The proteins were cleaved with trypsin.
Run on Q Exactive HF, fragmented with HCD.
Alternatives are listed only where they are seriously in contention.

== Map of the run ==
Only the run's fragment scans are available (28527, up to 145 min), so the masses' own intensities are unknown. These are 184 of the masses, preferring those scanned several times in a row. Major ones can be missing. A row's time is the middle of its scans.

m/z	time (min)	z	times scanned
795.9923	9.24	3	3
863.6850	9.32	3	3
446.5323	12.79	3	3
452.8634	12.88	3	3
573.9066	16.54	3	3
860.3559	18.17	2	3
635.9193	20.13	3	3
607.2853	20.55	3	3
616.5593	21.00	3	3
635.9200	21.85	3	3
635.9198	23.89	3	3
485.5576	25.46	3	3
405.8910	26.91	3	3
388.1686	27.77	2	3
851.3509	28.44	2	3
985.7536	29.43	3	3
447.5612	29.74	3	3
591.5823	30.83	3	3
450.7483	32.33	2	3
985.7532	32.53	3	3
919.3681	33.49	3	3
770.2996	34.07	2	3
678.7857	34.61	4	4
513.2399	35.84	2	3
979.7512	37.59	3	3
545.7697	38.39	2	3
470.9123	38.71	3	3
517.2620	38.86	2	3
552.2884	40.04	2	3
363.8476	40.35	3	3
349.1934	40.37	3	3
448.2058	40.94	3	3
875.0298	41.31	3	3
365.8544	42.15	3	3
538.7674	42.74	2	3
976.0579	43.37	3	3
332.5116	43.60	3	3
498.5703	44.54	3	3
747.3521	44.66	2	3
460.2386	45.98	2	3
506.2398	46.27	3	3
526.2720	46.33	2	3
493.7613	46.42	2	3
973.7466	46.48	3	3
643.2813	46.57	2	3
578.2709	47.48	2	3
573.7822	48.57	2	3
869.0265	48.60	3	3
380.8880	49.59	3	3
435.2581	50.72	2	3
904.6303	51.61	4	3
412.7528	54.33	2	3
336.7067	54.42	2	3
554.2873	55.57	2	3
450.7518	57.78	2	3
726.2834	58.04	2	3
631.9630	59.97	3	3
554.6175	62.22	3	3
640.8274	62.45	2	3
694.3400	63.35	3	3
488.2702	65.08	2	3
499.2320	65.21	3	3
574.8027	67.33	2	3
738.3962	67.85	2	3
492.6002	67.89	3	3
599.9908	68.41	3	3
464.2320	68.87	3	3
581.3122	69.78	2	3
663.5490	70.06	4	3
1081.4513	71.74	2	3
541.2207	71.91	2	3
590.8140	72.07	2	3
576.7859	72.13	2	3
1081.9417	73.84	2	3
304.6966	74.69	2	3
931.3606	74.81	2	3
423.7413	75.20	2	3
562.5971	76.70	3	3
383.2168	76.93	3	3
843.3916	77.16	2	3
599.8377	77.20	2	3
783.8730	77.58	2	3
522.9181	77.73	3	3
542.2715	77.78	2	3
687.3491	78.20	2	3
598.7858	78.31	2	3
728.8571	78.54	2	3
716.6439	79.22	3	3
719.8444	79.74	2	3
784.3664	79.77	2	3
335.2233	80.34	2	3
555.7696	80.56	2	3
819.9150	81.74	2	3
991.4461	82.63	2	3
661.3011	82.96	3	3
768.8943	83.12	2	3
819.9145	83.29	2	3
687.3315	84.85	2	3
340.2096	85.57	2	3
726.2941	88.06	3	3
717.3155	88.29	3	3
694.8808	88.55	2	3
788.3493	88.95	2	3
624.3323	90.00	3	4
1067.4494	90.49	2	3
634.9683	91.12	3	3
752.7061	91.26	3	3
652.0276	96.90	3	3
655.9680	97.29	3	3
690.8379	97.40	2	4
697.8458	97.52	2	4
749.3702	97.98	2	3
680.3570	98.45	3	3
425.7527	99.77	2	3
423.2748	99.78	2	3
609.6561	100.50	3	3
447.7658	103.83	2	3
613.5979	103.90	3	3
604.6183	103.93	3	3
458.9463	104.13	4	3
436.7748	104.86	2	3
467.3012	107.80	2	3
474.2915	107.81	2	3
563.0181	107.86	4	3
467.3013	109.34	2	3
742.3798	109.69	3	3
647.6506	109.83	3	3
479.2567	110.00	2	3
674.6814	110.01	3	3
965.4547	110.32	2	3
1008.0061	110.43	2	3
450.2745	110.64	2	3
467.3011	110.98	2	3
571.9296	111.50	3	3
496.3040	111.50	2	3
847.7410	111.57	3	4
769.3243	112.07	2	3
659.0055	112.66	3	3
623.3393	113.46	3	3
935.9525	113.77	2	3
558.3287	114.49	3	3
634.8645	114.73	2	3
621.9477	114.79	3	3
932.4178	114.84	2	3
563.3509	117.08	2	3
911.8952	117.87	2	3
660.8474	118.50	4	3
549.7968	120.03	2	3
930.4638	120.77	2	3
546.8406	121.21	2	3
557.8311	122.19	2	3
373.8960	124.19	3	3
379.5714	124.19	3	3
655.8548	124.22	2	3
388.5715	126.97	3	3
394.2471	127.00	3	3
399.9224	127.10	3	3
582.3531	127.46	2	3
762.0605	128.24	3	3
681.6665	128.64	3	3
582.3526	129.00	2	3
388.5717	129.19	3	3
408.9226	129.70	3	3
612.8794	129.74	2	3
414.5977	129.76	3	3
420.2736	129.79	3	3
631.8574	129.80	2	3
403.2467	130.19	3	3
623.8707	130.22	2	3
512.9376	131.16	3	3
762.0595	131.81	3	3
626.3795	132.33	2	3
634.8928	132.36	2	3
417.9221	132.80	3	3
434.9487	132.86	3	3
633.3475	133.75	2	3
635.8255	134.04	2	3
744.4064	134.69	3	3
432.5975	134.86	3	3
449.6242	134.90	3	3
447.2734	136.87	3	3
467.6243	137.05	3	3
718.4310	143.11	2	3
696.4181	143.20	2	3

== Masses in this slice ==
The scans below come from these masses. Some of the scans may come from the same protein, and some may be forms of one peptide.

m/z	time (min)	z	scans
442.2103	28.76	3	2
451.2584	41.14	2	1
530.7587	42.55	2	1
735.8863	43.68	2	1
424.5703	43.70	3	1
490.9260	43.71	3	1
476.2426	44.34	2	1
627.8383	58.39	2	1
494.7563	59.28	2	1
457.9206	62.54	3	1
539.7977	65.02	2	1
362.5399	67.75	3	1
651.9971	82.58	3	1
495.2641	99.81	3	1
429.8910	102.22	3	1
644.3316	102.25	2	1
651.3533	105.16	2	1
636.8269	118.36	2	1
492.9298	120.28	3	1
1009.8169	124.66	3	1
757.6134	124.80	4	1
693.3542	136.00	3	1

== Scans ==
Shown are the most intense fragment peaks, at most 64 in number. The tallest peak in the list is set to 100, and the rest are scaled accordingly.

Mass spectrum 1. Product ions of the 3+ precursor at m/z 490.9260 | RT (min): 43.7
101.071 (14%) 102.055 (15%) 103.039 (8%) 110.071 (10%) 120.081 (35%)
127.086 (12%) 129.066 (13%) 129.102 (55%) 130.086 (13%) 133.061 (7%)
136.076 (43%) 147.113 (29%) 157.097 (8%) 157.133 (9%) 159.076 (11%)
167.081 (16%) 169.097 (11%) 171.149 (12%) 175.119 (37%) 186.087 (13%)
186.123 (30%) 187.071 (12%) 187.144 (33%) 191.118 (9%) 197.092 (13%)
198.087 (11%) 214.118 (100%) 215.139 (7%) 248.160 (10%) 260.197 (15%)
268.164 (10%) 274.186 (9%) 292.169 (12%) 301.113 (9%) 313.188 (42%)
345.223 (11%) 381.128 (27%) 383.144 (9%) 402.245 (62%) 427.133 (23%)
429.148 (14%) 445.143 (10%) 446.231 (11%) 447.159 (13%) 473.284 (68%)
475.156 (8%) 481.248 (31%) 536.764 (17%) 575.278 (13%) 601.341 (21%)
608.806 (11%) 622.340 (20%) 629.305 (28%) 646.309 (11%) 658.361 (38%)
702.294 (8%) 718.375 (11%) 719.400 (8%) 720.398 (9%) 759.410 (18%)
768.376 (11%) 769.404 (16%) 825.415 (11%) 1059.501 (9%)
Sequence: VNVVGGGETGQAGAVR
How sure: 0.99
Runners-up: none
Peak labels:
101.071  imm Q
102.055  imm E
175.119  y1
186.123  a2
197.092  b2-NH3
214.118  b2
274.186  y2
301.113  int. GGGE
313.188  b3
345.223  y3
402.245  y4
473.284  y5
601.341  y6
658.361  y7
759.410  y8

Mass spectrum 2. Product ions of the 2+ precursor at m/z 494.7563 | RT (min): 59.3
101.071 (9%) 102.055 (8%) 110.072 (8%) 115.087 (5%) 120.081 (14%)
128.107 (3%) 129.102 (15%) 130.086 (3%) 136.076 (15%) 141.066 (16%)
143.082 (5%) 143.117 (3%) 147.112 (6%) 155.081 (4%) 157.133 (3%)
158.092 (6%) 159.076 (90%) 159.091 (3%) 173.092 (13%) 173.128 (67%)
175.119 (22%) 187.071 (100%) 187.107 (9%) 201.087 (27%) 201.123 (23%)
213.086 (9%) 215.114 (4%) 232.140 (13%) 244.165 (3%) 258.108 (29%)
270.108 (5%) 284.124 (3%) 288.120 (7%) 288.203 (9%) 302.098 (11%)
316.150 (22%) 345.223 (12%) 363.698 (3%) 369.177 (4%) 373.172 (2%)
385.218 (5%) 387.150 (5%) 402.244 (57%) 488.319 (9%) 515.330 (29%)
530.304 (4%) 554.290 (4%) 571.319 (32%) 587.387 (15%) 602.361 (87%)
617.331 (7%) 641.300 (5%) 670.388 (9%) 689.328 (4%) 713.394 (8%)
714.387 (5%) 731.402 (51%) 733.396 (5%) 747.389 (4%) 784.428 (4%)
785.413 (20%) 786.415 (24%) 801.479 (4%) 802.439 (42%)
Sequence: DAAESLGLGR
How sure: 0.99
Runners-up: none
Peak labels:
102.055  imm E
115.087  int. AA-CO
143.082  int. AA
158.092  y1-NH3
159.076  a2
173.092  int. AE-CO
173.128  int. SL-CO
175.119  y1
187.071  b2
201.087  int. AE
201.123  int. SL
215.114  y2-NH3
232.140  y2
258.108  b3
270.108  int. AES-H2O
288.120  int. AES
345.223  y3
385.218  y4-NH3
387.150  b4
402.244  y4
515.330  y5
602.361  y6
713.394  y7-H2O
731.402  y7
784.428  y8-H2O
785.413  y8-NH3
802.439  y8

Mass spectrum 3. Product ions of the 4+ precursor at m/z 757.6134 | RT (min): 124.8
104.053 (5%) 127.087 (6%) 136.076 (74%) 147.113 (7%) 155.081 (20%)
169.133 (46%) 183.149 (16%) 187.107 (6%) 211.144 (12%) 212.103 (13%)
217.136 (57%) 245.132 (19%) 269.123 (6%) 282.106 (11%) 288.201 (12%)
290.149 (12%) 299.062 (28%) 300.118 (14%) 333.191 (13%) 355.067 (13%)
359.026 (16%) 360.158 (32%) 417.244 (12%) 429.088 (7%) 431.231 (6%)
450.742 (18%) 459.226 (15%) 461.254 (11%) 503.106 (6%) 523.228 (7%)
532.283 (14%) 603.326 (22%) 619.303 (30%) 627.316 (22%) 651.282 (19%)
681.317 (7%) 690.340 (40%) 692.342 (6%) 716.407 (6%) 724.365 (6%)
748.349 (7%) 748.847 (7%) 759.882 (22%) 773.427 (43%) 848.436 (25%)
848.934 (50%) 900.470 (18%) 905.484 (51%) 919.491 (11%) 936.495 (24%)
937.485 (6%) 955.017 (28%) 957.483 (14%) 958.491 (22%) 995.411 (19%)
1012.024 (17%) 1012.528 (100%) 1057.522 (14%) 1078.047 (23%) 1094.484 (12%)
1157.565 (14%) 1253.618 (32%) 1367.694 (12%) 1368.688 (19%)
Sequence: GHDNVQGATDVGPNPDSLPGYYGLAAGAWK
How sure: 0.90
Runners-up: none
Peak labels:
136.076  imm Y
147.113  y1
269.123  int. GPN
282.106  int. PDS-H2O
300.118  int. PDS
333.191  y2
431.231  int. LPGY
461.254  y4
523.228  b5
532.283  y5
603.326  y6
627.316  y12++
651.282  b6
716.407  y7
773.427  y8
936.495  y9
995.411  b10
1094.484  b11
1253.618  y12

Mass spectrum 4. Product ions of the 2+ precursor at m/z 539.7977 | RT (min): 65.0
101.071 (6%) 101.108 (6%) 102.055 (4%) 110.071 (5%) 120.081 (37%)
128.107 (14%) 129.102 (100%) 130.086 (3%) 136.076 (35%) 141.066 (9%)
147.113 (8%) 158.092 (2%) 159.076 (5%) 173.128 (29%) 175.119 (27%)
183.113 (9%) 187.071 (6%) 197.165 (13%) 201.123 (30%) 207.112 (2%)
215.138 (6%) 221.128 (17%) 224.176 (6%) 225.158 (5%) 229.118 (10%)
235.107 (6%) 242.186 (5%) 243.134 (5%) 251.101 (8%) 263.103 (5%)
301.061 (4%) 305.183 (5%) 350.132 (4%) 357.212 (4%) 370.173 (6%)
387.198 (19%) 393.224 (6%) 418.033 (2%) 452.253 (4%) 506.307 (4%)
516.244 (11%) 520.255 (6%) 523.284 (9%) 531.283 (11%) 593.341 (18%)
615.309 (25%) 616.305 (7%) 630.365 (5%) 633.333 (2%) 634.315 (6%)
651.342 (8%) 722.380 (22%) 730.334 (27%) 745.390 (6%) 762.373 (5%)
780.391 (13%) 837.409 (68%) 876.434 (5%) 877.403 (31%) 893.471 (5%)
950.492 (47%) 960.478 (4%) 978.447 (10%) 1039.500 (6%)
Sequence: KLDESIAFR
How sure: 0.99
Runners-up: none
Peak labels:
101.108  a1
102.055  imm E
120.081  imm F
158.092  y1-NH3
175.119  y1
224.176  b2-H2O
225.158  b2-NH3
242.186  b2
357.212  b3
393.224  y3
506.307  y4
531.283  prec-NH3++
593.341  y5
722.380  y6
837.409  y7
950.492  y8

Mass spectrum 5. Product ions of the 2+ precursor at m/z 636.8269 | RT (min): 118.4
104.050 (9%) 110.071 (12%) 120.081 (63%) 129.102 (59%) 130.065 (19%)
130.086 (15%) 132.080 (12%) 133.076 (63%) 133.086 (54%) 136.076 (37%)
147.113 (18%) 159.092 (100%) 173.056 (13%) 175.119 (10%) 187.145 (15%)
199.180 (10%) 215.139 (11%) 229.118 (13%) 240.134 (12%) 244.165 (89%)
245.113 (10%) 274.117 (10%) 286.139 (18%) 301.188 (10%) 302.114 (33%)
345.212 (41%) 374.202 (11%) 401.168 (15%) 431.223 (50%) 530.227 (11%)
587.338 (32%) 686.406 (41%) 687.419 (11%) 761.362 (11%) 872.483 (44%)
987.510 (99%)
Sequence: DGIDWVELTPK
How sure: 0.99
Runners-up: none
Peak labels:
129.102  y1-H2O
130.086  y1-NH3
147.113  y1
159.092  imm W
173.056  b2
187.145  int. LT-CO
215.139  int. LT
229.118  int. ID
244.165  y2
274.117  int. DW-CO
286.139  b3
302.114  int. DW
345.212  y3
401.168  b4
530.227  int. DWVE
587.338  y5
686.406  y6
872.483  y7
987.510  y8

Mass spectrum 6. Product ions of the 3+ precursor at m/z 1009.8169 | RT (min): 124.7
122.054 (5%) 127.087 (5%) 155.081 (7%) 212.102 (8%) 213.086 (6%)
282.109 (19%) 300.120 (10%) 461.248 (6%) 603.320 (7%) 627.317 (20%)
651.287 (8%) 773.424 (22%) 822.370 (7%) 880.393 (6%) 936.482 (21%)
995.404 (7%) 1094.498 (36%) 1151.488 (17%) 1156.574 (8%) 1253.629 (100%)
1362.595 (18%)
Same neutral mass as scan 3, in a different charge state and at about the same time. Shared peaks include scan 3's b10, b11, y4, y6, y8, y9, y12 and y12++.
Sequence: GHDNVQGATDVGPNPDSLPGYYGLAAGAWK
How sure: 0.90
Runners-up: none
Peak labels:
127.087  int. GP-CO
155.081  int. GP
212.102  int. PN
213.086  int. PD
282.109  int. PDS-H2O
300.120  int. PDS
461.248  y4
603.320  y6
627.317  y12++
651.287  b6
773.424  y8
822.370  b17-H2O++
880.393  b9
936.482  y9
995.404  b10
1094.498  b11
1151.488  b12
1156.574  y11
1253.629  y12
1362.595  b14

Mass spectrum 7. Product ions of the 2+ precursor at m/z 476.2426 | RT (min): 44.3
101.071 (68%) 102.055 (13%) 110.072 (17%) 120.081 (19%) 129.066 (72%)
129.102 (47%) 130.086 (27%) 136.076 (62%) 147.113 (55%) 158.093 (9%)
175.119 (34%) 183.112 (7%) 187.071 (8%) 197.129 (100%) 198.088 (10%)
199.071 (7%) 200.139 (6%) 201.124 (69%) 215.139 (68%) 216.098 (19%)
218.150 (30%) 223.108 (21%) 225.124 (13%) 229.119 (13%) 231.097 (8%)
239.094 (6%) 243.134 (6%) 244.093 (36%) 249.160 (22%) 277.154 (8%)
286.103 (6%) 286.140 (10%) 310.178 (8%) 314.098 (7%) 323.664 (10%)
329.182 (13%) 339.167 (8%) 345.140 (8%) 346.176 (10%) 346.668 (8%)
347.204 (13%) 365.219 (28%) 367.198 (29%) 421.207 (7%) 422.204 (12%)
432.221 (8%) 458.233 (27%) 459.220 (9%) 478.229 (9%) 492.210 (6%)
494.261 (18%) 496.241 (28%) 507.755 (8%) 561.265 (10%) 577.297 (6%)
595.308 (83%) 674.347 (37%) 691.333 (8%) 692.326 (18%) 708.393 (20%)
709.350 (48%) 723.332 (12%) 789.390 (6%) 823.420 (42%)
Sequence: GADIVEGYK
How sure: 0.99
Runners-up: none
Peak labels:
101.071  a2
102.055  imm E
129.066  b2
129.102  y1-H2O
130.086  y1-NH3
136.076  imm Y
147.113  y1
216.098  a3
244.093  b3
286.140  int. VEG
310.178  y2
339.167  b4-H2O
367.198  y3
478.229  y4-H2O
496.241  y4
577.297  y5-H2O
595.308  y5
708.393  y6
823.420  y7

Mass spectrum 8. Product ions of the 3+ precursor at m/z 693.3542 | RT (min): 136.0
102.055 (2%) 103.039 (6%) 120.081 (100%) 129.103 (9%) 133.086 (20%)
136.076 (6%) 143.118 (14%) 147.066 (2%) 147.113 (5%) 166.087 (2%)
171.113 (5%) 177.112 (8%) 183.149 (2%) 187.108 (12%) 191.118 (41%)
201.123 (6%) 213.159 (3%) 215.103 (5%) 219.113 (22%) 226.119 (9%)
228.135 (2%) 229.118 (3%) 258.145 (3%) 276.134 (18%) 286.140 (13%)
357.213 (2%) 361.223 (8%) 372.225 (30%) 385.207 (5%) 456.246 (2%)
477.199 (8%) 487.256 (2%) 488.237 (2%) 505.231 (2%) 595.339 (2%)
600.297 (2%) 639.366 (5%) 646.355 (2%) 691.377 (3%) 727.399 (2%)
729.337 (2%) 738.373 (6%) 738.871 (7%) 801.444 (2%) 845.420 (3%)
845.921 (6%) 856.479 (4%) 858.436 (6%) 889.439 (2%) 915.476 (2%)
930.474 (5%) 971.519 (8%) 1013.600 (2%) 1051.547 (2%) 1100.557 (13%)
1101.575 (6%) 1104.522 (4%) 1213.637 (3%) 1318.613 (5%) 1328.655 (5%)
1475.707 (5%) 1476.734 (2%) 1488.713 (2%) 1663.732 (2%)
Sequence: FAGIDVFDIEINEKDPQK
How sure: 0.99
Runners-up: none
Peak labels:
102.055  imm E
120.081  imm F
129.103  y1-H2O
143.118  int. GI-CO
147.113  y1
171.113  int. GI
187.108  int. DV-CO
191.118  a2
201.123  int. ID-CO
215.103  int. DV
219.113  b2
226.119  int. PQ
228.135  int. IN
229.118  int. ID
258.145  y2-NH3
276.134  b3
286.140  int. GID
372.225  y3
385.207  int. GIDV
477.199  int. DVFD
487.256  y4
505.231  int. FDIE
738.373  y12++
738.871  y12++ isotope
845.420  y14++
858.436  y7
930.474  y16++
971.519  y8
1100.557  y9
1213.637  y10

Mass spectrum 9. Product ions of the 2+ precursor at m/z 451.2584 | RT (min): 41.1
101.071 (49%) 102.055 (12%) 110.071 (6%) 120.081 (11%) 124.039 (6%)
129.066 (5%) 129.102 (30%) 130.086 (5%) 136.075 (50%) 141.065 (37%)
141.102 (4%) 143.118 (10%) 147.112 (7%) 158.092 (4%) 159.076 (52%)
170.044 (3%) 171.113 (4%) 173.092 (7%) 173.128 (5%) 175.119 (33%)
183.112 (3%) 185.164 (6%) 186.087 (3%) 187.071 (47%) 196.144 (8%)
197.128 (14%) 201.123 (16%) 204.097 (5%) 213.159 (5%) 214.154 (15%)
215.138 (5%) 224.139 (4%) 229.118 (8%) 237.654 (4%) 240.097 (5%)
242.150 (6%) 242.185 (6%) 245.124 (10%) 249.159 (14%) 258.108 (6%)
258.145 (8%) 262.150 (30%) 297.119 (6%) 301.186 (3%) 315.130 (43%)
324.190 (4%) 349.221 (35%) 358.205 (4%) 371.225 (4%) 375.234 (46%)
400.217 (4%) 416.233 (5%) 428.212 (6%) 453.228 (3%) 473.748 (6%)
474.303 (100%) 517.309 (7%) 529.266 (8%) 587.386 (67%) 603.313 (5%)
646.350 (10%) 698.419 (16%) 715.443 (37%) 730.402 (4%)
Sequence: GEQIVISR
How sure: 0.99
Runners-up: none
Peak labels:
101.071  imm Q
102.055  imm E
158.092  y1-NH3
159.076  a2
173.128  int. IS-CO
175.119  y1
183.112  int. IS-H2O
185.164  int. IV-CO
187.071  b2
201.123  int. IS
213.159  int. IV
214.154  int. QI-CO
237.654  y4++
240.097  int. EQ-H2O
242.150  int. QI
245.124  y2-NH3
258.108  int. EQ
262.150  y2
297.119  b3-H2O
315.130  b3
349.221  y6-H2O++
358.205  y3-NH3
375.234  y3
400.217  a4
428.212  b4
474.303  y4
587.386  y5
698.419  y6-NH3
715.443  y6

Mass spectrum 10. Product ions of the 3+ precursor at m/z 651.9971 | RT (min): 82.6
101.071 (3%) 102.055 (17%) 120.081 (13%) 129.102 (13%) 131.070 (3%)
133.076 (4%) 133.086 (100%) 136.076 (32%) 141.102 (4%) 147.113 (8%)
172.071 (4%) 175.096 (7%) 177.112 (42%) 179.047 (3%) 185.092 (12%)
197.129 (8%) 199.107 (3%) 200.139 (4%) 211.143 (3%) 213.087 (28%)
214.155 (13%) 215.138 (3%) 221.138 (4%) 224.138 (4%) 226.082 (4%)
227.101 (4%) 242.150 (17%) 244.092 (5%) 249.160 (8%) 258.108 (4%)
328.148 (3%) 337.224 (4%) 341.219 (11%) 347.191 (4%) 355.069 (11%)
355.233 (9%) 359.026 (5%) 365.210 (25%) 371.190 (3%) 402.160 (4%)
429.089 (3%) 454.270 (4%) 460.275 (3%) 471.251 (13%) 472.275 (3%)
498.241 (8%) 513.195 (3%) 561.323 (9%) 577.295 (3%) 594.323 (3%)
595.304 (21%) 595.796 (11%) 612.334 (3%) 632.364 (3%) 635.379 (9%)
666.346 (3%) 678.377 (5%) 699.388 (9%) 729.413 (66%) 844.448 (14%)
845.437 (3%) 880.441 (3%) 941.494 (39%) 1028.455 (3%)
Sequence: QILQETGNEPDPATLAEK
How sure: 0.99
Runners-up: none
Peak labels:
101.071  a1
102.055  imm E
129.102  y1-H2O
147.113  y1
214.155  a2
224.138  b2-H2O
242.150  b2
337.224  b3-H2O
347.191  y3
355.233  b3
365.210  y7++
371.190  int. LQE
402.160  int. ETGN
460.275  y4
471.251  y9++
561.323  y5
594.323  b5-H2O
595.304  b5-NH3
612.334  b5
632.364  y6
729.413  y7
844.448  y8
941.494  y9

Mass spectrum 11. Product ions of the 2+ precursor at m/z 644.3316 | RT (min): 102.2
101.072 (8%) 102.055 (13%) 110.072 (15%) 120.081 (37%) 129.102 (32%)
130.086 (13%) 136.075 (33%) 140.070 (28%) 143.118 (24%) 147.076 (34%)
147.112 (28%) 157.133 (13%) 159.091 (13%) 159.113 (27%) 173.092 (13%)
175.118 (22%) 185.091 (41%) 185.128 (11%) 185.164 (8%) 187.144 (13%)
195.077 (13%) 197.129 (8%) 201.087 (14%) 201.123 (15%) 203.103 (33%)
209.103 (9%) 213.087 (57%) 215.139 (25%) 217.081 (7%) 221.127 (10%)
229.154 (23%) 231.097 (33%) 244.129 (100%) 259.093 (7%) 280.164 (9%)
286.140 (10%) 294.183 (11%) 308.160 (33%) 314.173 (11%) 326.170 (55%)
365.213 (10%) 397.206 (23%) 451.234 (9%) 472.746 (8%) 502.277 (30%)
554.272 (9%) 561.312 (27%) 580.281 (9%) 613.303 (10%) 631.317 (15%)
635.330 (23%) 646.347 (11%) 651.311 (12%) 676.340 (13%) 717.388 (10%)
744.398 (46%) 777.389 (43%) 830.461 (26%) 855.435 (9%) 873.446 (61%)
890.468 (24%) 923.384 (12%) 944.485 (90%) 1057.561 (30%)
Sequence: ETLAELEHAFK
How sure: 0.99
Runners-up: none
Peak labels:
102.055  a1
110.072  imm H
120.081  imm F
129.102  y1-H2O
130.086  y1-NH3
147.112  y1
157.133  int. LA-CO
173.092  int. AE-CO
185.128  int. LA
187.144  int. TL-CO
197.129  int. TL-H2O
201.087  int. AE
203.103  a2
209.103  int. HA
213.087  b2-H2O
215.139  int. TL
231.097  b2
294.183  y2
314.173  int. LAE
326.170  b3-H2O
365.213  y3
397.206  b4-H2O
472.746  y8++
502.277  y4
613.303  y5-H2O
631.317  y5
635.330  prec-H2O++
744.398  y6
855.435  y7-H2O
873.446  y7
944.485  y8
1057.561  y9

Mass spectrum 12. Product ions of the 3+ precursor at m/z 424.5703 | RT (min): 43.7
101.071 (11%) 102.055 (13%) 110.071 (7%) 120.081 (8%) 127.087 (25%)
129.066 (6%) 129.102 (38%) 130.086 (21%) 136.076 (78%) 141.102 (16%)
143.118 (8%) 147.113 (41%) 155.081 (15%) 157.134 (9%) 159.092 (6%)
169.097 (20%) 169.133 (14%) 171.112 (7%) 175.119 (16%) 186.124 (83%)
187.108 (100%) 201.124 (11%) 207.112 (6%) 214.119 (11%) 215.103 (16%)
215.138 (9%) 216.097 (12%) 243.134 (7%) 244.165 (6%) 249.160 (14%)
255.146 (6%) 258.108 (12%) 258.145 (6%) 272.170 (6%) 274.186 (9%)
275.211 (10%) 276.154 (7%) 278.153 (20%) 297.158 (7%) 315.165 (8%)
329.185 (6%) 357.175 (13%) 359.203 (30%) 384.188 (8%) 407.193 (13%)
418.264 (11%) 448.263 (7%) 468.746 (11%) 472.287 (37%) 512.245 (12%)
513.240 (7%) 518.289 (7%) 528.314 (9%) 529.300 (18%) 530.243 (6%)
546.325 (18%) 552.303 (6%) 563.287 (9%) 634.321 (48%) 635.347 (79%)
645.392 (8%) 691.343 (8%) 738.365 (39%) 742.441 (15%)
Sequence: QSVSQPVQTGLK
How sure: 0.99
Runners-up: none
Peak labels:
101.071  a1
129.102  y1-H2O
130.086  y1-NH3
147.113  y1
201.124  y4-NH3++
216.097  b2
297.158  b3-H2O
315.165  b3
384.188  b4-H2O
418.264  y4
512.245  b5-H2O
528.314  y5-H2O
529.300  y5-NH3
546.325  y5
645.392  y6
742.441  y7

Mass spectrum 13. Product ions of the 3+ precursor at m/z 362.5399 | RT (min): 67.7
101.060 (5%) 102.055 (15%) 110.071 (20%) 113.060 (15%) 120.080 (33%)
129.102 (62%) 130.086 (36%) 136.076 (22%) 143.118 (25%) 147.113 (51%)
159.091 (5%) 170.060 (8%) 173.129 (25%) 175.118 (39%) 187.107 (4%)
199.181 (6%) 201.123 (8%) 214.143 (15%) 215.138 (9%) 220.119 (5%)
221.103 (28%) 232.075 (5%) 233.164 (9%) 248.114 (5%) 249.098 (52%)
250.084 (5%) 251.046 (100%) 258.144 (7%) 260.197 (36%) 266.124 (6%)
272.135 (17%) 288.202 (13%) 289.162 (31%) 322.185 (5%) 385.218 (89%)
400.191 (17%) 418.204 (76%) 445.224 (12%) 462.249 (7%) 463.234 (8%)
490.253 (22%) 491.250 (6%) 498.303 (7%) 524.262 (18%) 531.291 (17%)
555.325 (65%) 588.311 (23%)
Sequence: RLDLGLENR
How sure: 0.99
Runners-up: none
Peak labels:
102.055  imm E
175.118  y1
272.135  y2-NH3
289.162  y2
385.218  b3
400.191  y3-H2O
418.204  y3
498.303  b4
531.291  y4
555.325  b5
588.311  y5

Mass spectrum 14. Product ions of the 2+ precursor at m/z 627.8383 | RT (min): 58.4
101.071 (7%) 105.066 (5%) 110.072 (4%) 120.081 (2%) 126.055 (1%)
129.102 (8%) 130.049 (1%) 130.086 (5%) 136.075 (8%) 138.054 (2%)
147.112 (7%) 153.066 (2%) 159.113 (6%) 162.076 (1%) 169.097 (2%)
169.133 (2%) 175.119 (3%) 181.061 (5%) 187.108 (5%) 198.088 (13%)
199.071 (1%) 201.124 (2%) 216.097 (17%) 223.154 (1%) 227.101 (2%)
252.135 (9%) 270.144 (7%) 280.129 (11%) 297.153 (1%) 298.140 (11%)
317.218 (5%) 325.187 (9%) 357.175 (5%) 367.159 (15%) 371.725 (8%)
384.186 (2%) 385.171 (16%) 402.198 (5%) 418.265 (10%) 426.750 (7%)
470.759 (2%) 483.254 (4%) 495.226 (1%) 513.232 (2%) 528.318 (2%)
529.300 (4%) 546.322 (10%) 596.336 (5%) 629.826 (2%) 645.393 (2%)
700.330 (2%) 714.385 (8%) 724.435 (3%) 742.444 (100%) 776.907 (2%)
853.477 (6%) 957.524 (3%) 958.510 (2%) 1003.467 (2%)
Relative to scan 12, this peptide measures about 17.03 Da lighter. The peaks in common include that scan's y1, y4, y5, y6 and y7. Shifted by that mass: scan 12's b2 to 199.071, b3 to 298.140.
Sequence: [Gln->pyro-Glu]-QSVSQPVQTGLK
How sure: 0.99
Runners-up: none
Peak labels:
101.071  imm Q
129.102  y1-H2O
130.086  y1-NH3
147.112  y1
159.113  int. SV-CO
169.097  int. SV-H2O
181.061  b2-H2O
187.108  int. SV
198.088  int. SQ-H2O
199.071  b2
216.097  int. SQ
270.144  a3
280.129  b3-H2O
298.140  b3
317.218  y3
325.187  int. QPV
357.175  a4
367.159  b4-H2O
371.725  y7++
385.171  b4
402.198  int. SVSQ
418.265  y4
426.750  y8-H2O++
470.759  y9-NH3++
483.254  int. PVQTG
513.232  b5
528.318  y5-H2O
529.300  y5-NH3
546.322  y5
596.336  int. PVQTGL
645.393  y6
724.435  y7-H2O
742.444  y7
853.477  y8-NH3
957.524  y9

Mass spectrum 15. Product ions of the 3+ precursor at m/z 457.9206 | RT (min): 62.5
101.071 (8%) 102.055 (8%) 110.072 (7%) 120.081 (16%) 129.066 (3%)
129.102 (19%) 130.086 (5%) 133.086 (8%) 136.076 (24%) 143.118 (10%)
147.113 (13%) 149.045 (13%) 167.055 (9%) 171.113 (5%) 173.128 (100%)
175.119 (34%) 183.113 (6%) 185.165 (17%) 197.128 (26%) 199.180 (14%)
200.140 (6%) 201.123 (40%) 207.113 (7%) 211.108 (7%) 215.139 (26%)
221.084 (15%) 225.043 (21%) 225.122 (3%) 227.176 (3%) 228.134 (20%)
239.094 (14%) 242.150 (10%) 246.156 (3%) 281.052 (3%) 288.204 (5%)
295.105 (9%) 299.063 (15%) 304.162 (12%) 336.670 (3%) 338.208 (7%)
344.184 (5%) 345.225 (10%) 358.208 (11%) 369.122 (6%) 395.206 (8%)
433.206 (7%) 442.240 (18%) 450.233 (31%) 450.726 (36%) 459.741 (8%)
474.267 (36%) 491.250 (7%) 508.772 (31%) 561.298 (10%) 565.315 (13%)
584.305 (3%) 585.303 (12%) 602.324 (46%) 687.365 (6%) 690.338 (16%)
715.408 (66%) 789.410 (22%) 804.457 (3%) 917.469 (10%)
Sequence: ELIVQVEKEER
How sure: 0.99
Runners-up: none
Peak labels:
101.071  imm Q
102.055  a1
175.119  y1
215.139  a2
225.122  b2-H2O
304.162  y2
336.670  y5-H2O++
338.208  b3-H2O
395.206  y6++
433.206  y3
450.233  y7-H2O++
450.726  y7-NH3++
508.772  y8++
561.298  y4
565.315  y9++
690.338  y5
789.410  y6
917.469  y7

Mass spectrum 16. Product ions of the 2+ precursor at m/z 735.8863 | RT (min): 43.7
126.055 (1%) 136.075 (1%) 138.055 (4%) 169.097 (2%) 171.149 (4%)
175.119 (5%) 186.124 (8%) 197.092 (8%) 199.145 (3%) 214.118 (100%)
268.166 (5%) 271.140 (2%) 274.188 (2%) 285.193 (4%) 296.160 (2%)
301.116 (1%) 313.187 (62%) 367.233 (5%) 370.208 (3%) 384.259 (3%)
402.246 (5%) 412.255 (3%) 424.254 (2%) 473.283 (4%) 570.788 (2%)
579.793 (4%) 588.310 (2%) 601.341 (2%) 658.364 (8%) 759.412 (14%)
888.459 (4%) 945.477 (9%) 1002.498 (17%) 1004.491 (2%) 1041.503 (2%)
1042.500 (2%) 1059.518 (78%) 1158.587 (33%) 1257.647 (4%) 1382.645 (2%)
Same neutral mass as scan 1, in a different charge state and at about the same time. Recurring here: scan 1's b3, y1, y2, y4, y5, y6, y7 and y8.
Sequence: VNVVGGGETGQAGAVR
How sure: 0.99
Runners-up: none
Peak labels:
171.149  int. VV-CO
175.119  y1
186.124  a2
197.092  b2-NH3
199.145  int. VV
214.118  b2
271.140  int. VGGG
274.188  y2
285.193  a3
296.160  b3-NH3
301.116  int. GGGE
313.187  b3
370.208  int. NVVG
384.259  a4
402.246  y4
412.255  b4
473.283  y5
570.788  y13-H2O++
579.793  y13++
601.341  y6
658.364  y7
759.412  y8
888.459  y9
945.477  y10
1002.498  y11
1041.503  y12-H2O
1042.500  y12-NH3
1059.518  y12
1158.587  y13
1257.647  y14

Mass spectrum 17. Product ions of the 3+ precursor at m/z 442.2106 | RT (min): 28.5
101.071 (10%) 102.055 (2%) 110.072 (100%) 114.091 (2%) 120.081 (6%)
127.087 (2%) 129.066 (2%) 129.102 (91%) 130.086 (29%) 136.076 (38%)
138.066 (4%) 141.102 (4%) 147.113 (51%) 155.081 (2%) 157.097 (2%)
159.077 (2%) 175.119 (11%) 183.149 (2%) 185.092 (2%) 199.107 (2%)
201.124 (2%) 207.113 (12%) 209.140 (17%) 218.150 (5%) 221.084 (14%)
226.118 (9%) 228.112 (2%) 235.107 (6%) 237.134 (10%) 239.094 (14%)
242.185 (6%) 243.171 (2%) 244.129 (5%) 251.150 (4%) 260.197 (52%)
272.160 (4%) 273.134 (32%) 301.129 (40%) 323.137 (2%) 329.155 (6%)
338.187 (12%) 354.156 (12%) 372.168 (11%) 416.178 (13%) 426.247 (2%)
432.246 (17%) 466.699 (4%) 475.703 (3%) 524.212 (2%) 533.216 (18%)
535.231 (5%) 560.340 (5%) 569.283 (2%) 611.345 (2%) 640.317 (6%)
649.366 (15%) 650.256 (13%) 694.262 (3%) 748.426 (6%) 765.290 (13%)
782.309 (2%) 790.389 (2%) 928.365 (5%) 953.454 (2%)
Sequence: HYAYDDKGDLK
How sure: 0.99
Runners-up: none
Peak labels:
110.072  imm H
129.102  y1-H2O
130.086  y1-NH3
136.076  imm Y
147.113  y1
207.113  int. YA-CO
235.107  int. YA
242.185  y2-H2O
243.171  y2-NH3
244.129  int. DK
260.197  y2
272.160  y5-NH3++
273.134  a2
301.129  b2
338.187  y6++
354.156  b3-H2O
372.168  b3
416.178  int. DDKG
432.246  y4
466.699  b8-H2O++
475.703  b8++
524.212  b9-H2O++
533.216  b9++
535.231  b4
560.340  y5
650.256  b5
765.290  b6
790.389  y7
953.454  y8

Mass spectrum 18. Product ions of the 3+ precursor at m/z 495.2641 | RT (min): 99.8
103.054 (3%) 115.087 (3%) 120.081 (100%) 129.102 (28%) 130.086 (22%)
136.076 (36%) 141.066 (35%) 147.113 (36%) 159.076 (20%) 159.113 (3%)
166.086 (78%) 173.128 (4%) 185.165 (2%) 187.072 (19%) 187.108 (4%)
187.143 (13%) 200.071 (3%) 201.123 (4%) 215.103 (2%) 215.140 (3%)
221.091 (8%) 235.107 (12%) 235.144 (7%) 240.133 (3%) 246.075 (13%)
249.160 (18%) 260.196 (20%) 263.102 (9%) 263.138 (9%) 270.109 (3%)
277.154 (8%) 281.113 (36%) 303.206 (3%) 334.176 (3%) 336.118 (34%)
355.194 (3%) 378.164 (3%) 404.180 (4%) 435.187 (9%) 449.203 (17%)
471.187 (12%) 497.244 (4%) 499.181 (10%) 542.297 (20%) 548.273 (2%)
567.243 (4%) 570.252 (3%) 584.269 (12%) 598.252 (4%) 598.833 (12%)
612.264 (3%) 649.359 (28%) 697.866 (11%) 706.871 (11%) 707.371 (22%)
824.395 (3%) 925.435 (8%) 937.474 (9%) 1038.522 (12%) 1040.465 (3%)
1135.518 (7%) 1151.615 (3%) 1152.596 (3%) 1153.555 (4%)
Sequence: ADTLYRDEFLLK
How sure: 0.99
Runners-up: none
Peak labels:
120.081  imm F
129.102  y1-H2O
130.086  y1-NH3
136.076  imm Y
147.113  y1
159.076  a2
187.072  b2
187.143  y3++
215.140  int. TL
249.160  int. LY-CO
260.196  y2
270.109  b3-H2O
277.154  int. LY
542.297  y8++
598.833  y9++
649.359  y10++
697.866  y11-H2O++
706.871  y11++

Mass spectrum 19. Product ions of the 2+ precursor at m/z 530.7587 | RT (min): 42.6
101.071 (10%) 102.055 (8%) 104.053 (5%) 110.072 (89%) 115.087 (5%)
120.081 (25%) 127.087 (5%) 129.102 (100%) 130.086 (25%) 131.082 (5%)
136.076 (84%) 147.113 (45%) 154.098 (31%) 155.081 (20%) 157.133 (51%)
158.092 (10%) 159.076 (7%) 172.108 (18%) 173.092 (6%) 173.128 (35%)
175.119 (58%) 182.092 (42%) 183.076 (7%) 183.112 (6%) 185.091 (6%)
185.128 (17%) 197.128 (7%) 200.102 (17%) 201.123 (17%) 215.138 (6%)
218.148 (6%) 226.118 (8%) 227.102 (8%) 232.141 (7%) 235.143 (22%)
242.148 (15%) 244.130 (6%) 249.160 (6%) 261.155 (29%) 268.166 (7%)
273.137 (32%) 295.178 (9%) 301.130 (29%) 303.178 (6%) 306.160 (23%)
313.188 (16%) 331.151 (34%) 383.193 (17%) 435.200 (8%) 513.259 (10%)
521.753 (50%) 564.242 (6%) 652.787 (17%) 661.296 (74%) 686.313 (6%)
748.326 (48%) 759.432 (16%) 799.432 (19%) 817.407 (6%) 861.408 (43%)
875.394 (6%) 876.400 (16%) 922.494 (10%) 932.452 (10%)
Sequence: unidentified

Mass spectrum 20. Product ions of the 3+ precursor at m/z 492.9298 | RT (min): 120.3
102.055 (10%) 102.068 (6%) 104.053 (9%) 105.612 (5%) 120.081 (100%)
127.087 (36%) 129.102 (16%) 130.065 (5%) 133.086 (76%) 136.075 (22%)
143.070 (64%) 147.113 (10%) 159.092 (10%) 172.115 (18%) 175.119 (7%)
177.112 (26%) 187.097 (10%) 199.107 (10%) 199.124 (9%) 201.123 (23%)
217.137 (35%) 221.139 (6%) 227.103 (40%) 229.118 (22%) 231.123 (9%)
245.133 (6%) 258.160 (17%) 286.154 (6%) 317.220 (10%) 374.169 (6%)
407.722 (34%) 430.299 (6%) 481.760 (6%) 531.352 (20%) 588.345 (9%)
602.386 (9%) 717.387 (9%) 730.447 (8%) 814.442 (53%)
Sequence: MLPEFEQATLGLK
How sure: 0.99
Runners-up: none
Peak labels:
102.055  imm E
104.053  imm M
120.081  imm F
129.102  y1-H2O
147.113  y1
217.137  a2
245.133  b2
317.220  y3
374.169  int. PEF
430.299  y4
531.352  y5
602.386  y6
730.447  y7

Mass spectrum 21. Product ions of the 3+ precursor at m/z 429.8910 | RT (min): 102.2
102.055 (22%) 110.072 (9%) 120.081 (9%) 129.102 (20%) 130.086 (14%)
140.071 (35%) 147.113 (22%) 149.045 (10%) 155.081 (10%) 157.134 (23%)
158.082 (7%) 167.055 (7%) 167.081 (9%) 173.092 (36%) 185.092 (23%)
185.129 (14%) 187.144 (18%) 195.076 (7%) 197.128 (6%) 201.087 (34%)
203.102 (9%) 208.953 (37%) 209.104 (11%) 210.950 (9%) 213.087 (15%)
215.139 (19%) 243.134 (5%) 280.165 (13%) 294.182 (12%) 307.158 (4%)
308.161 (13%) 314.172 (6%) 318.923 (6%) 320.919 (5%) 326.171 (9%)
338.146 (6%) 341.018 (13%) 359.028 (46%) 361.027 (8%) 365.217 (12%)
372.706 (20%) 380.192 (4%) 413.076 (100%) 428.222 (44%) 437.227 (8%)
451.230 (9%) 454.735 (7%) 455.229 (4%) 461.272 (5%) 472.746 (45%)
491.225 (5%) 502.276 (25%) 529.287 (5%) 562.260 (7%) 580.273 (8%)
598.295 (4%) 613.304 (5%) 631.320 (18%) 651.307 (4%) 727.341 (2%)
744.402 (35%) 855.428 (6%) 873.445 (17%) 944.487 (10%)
The same neutral mass as scan 11, in a different charge state and at about the same time. Recurring here: that scan's y2, y3, y4, y5, y6, y7, y8 and y8++.
Sequence: ETLAELEHAFK
How sure: 0.99
Runners-up: none
Peak labels:
102.055  a1
110.072  imm H
120.081  imm F
129.102  y1-H2O
130.086  y1-NH3
147.113  y1
203.102  a2
213.087  b2-H2O
294.182  y2
307.158  y5-H2O++
314.172  int. LAE
326.171  b3-H2O
338.146  int. EHA
365.217  y3
372.706  y6++
380.192  int. LEH
428.222  y7-H2O++
437.227  y7++
451.230  int. LEHA
472.746  y8++
502.276  y4
529.287  y9++
613.304  y5-H2O
631.320  y5
744.402  y6
855.428  y7-H2O
873.445  y7
944.487  y8

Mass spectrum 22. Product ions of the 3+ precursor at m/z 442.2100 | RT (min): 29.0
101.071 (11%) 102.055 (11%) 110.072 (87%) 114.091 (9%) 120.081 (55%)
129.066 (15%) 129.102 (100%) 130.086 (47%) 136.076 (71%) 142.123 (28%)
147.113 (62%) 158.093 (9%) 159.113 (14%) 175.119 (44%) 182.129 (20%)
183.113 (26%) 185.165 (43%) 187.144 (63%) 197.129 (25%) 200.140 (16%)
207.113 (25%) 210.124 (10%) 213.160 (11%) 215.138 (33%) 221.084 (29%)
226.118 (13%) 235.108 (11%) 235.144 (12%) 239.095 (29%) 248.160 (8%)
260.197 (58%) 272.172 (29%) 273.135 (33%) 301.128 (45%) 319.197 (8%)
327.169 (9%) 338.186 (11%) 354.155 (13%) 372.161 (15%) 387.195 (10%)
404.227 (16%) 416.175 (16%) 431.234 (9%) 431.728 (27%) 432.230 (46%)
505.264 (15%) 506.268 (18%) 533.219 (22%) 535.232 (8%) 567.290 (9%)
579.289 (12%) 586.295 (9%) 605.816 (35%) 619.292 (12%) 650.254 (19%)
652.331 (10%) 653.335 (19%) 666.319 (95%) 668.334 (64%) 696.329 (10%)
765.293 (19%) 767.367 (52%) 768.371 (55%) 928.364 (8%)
The same precursor as scan 17. Shared peaks include scan 17's b3, b4, b5, b6, b9++, y1, y2 and y6++.
Sequence: HYAYDDKGDLK
How sure: 0.99
Runners-up: none
Peak labels:
110.072  imm H
129.102  y1-H2O
130.086  y1-NH3
136.076  imm Y
147.113  y1
260.197  y2
273.135  a2
301.128  b2
338.186  y6++
354.155  b3-H2O
372.161  b3
387.195  y7-NH3++
416.175  int. DDKG
533.219  b9++
535.232  b4
650.254  b5
765.293  b6

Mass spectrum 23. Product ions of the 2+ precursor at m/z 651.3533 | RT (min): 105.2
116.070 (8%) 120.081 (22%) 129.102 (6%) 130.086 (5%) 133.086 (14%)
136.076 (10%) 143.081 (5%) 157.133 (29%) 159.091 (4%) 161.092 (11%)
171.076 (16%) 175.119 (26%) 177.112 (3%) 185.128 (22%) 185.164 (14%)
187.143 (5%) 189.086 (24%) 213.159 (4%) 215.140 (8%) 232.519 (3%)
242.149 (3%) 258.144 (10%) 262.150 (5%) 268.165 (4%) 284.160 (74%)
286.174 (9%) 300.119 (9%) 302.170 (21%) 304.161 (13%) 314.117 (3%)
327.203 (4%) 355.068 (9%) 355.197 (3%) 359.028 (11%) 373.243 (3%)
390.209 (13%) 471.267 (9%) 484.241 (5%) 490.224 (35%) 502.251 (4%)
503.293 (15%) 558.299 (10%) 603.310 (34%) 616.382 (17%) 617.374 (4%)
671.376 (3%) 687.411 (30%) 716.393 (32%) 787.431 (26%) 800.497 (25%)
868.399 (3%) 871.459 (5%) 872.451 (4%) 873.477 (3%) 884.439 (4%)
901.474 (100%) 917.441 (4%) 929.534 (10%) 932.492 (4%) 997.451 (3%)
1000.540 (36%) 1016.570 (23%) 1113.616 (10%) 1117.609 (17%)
Sequence: STLVNALIGEER
How sure: 0.90
Runners-up: none
Peak labels:
161.092  a2
171.076  b2-H2O
175.119  y1
185.164  int. LV-CO
187.143  int. TL-CO
189.086  b2
213.159  int. LV
215.140  int. TL
284.160  b3-H2O
302.170  b3
304.161  y2
327.203  int. LVN
490.224  y4
603.310  y5
716.393  y6
787.431  y7
884.439  y8-NH3
901.474  y8
1000.540  y9
1113.616  y10
Looks chimeric with: ALTSEIALLQSR (2+, m/z 651.38): b2 185.128, y2 262.150, b3 286.174, y3 390.209, b5 502.251, y4 503.293, y6 687.411, y7 800.497, y8 929.534, y9 1016.570

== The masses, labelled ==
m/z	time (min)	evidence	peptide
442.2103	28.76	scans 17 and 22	HYAYDDKGDLK
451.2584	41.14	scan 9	GEQIVISR
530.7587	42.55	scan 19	not assigned
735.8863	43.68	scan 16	VNVVGGGETGQAGAVR
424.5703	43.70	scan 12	QSVSQPVQTGLK
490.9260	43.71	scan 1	VNVVGGGETGQAGAVR
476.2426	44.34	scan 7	GADIVEGYK
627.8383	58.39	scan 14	[Gln->pyro-Glu]-QSVSQPVQTGLK
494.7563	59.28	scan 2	DAAESLGLGR
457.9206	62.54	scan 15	ELIVQVEKEER
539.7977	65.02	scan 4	KLDESIAFR
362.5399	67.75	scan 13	RLDLGLENR
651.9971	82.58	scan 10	QILQETGNEPDPATLAEK
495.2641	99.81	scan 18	ADTLYRDEFLLK
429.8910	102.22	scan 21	ETLAELEHAFK
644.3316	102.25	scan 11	ETLAELEHAFK
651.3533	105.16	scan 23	STLVNALIGEER
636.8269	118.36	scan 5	DGIDWVELTPK
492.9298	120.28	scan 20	MLPEFEQATLGLK
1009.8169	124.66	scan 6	GHDNVQGATDVGPNPDSLPGYYGLAAGAWK
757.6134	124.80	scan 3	GHDNVQGATDVGPNPDSLPGYYGLAAGAWK
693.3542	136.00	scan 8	FAGIDVFDIEINEKDPQK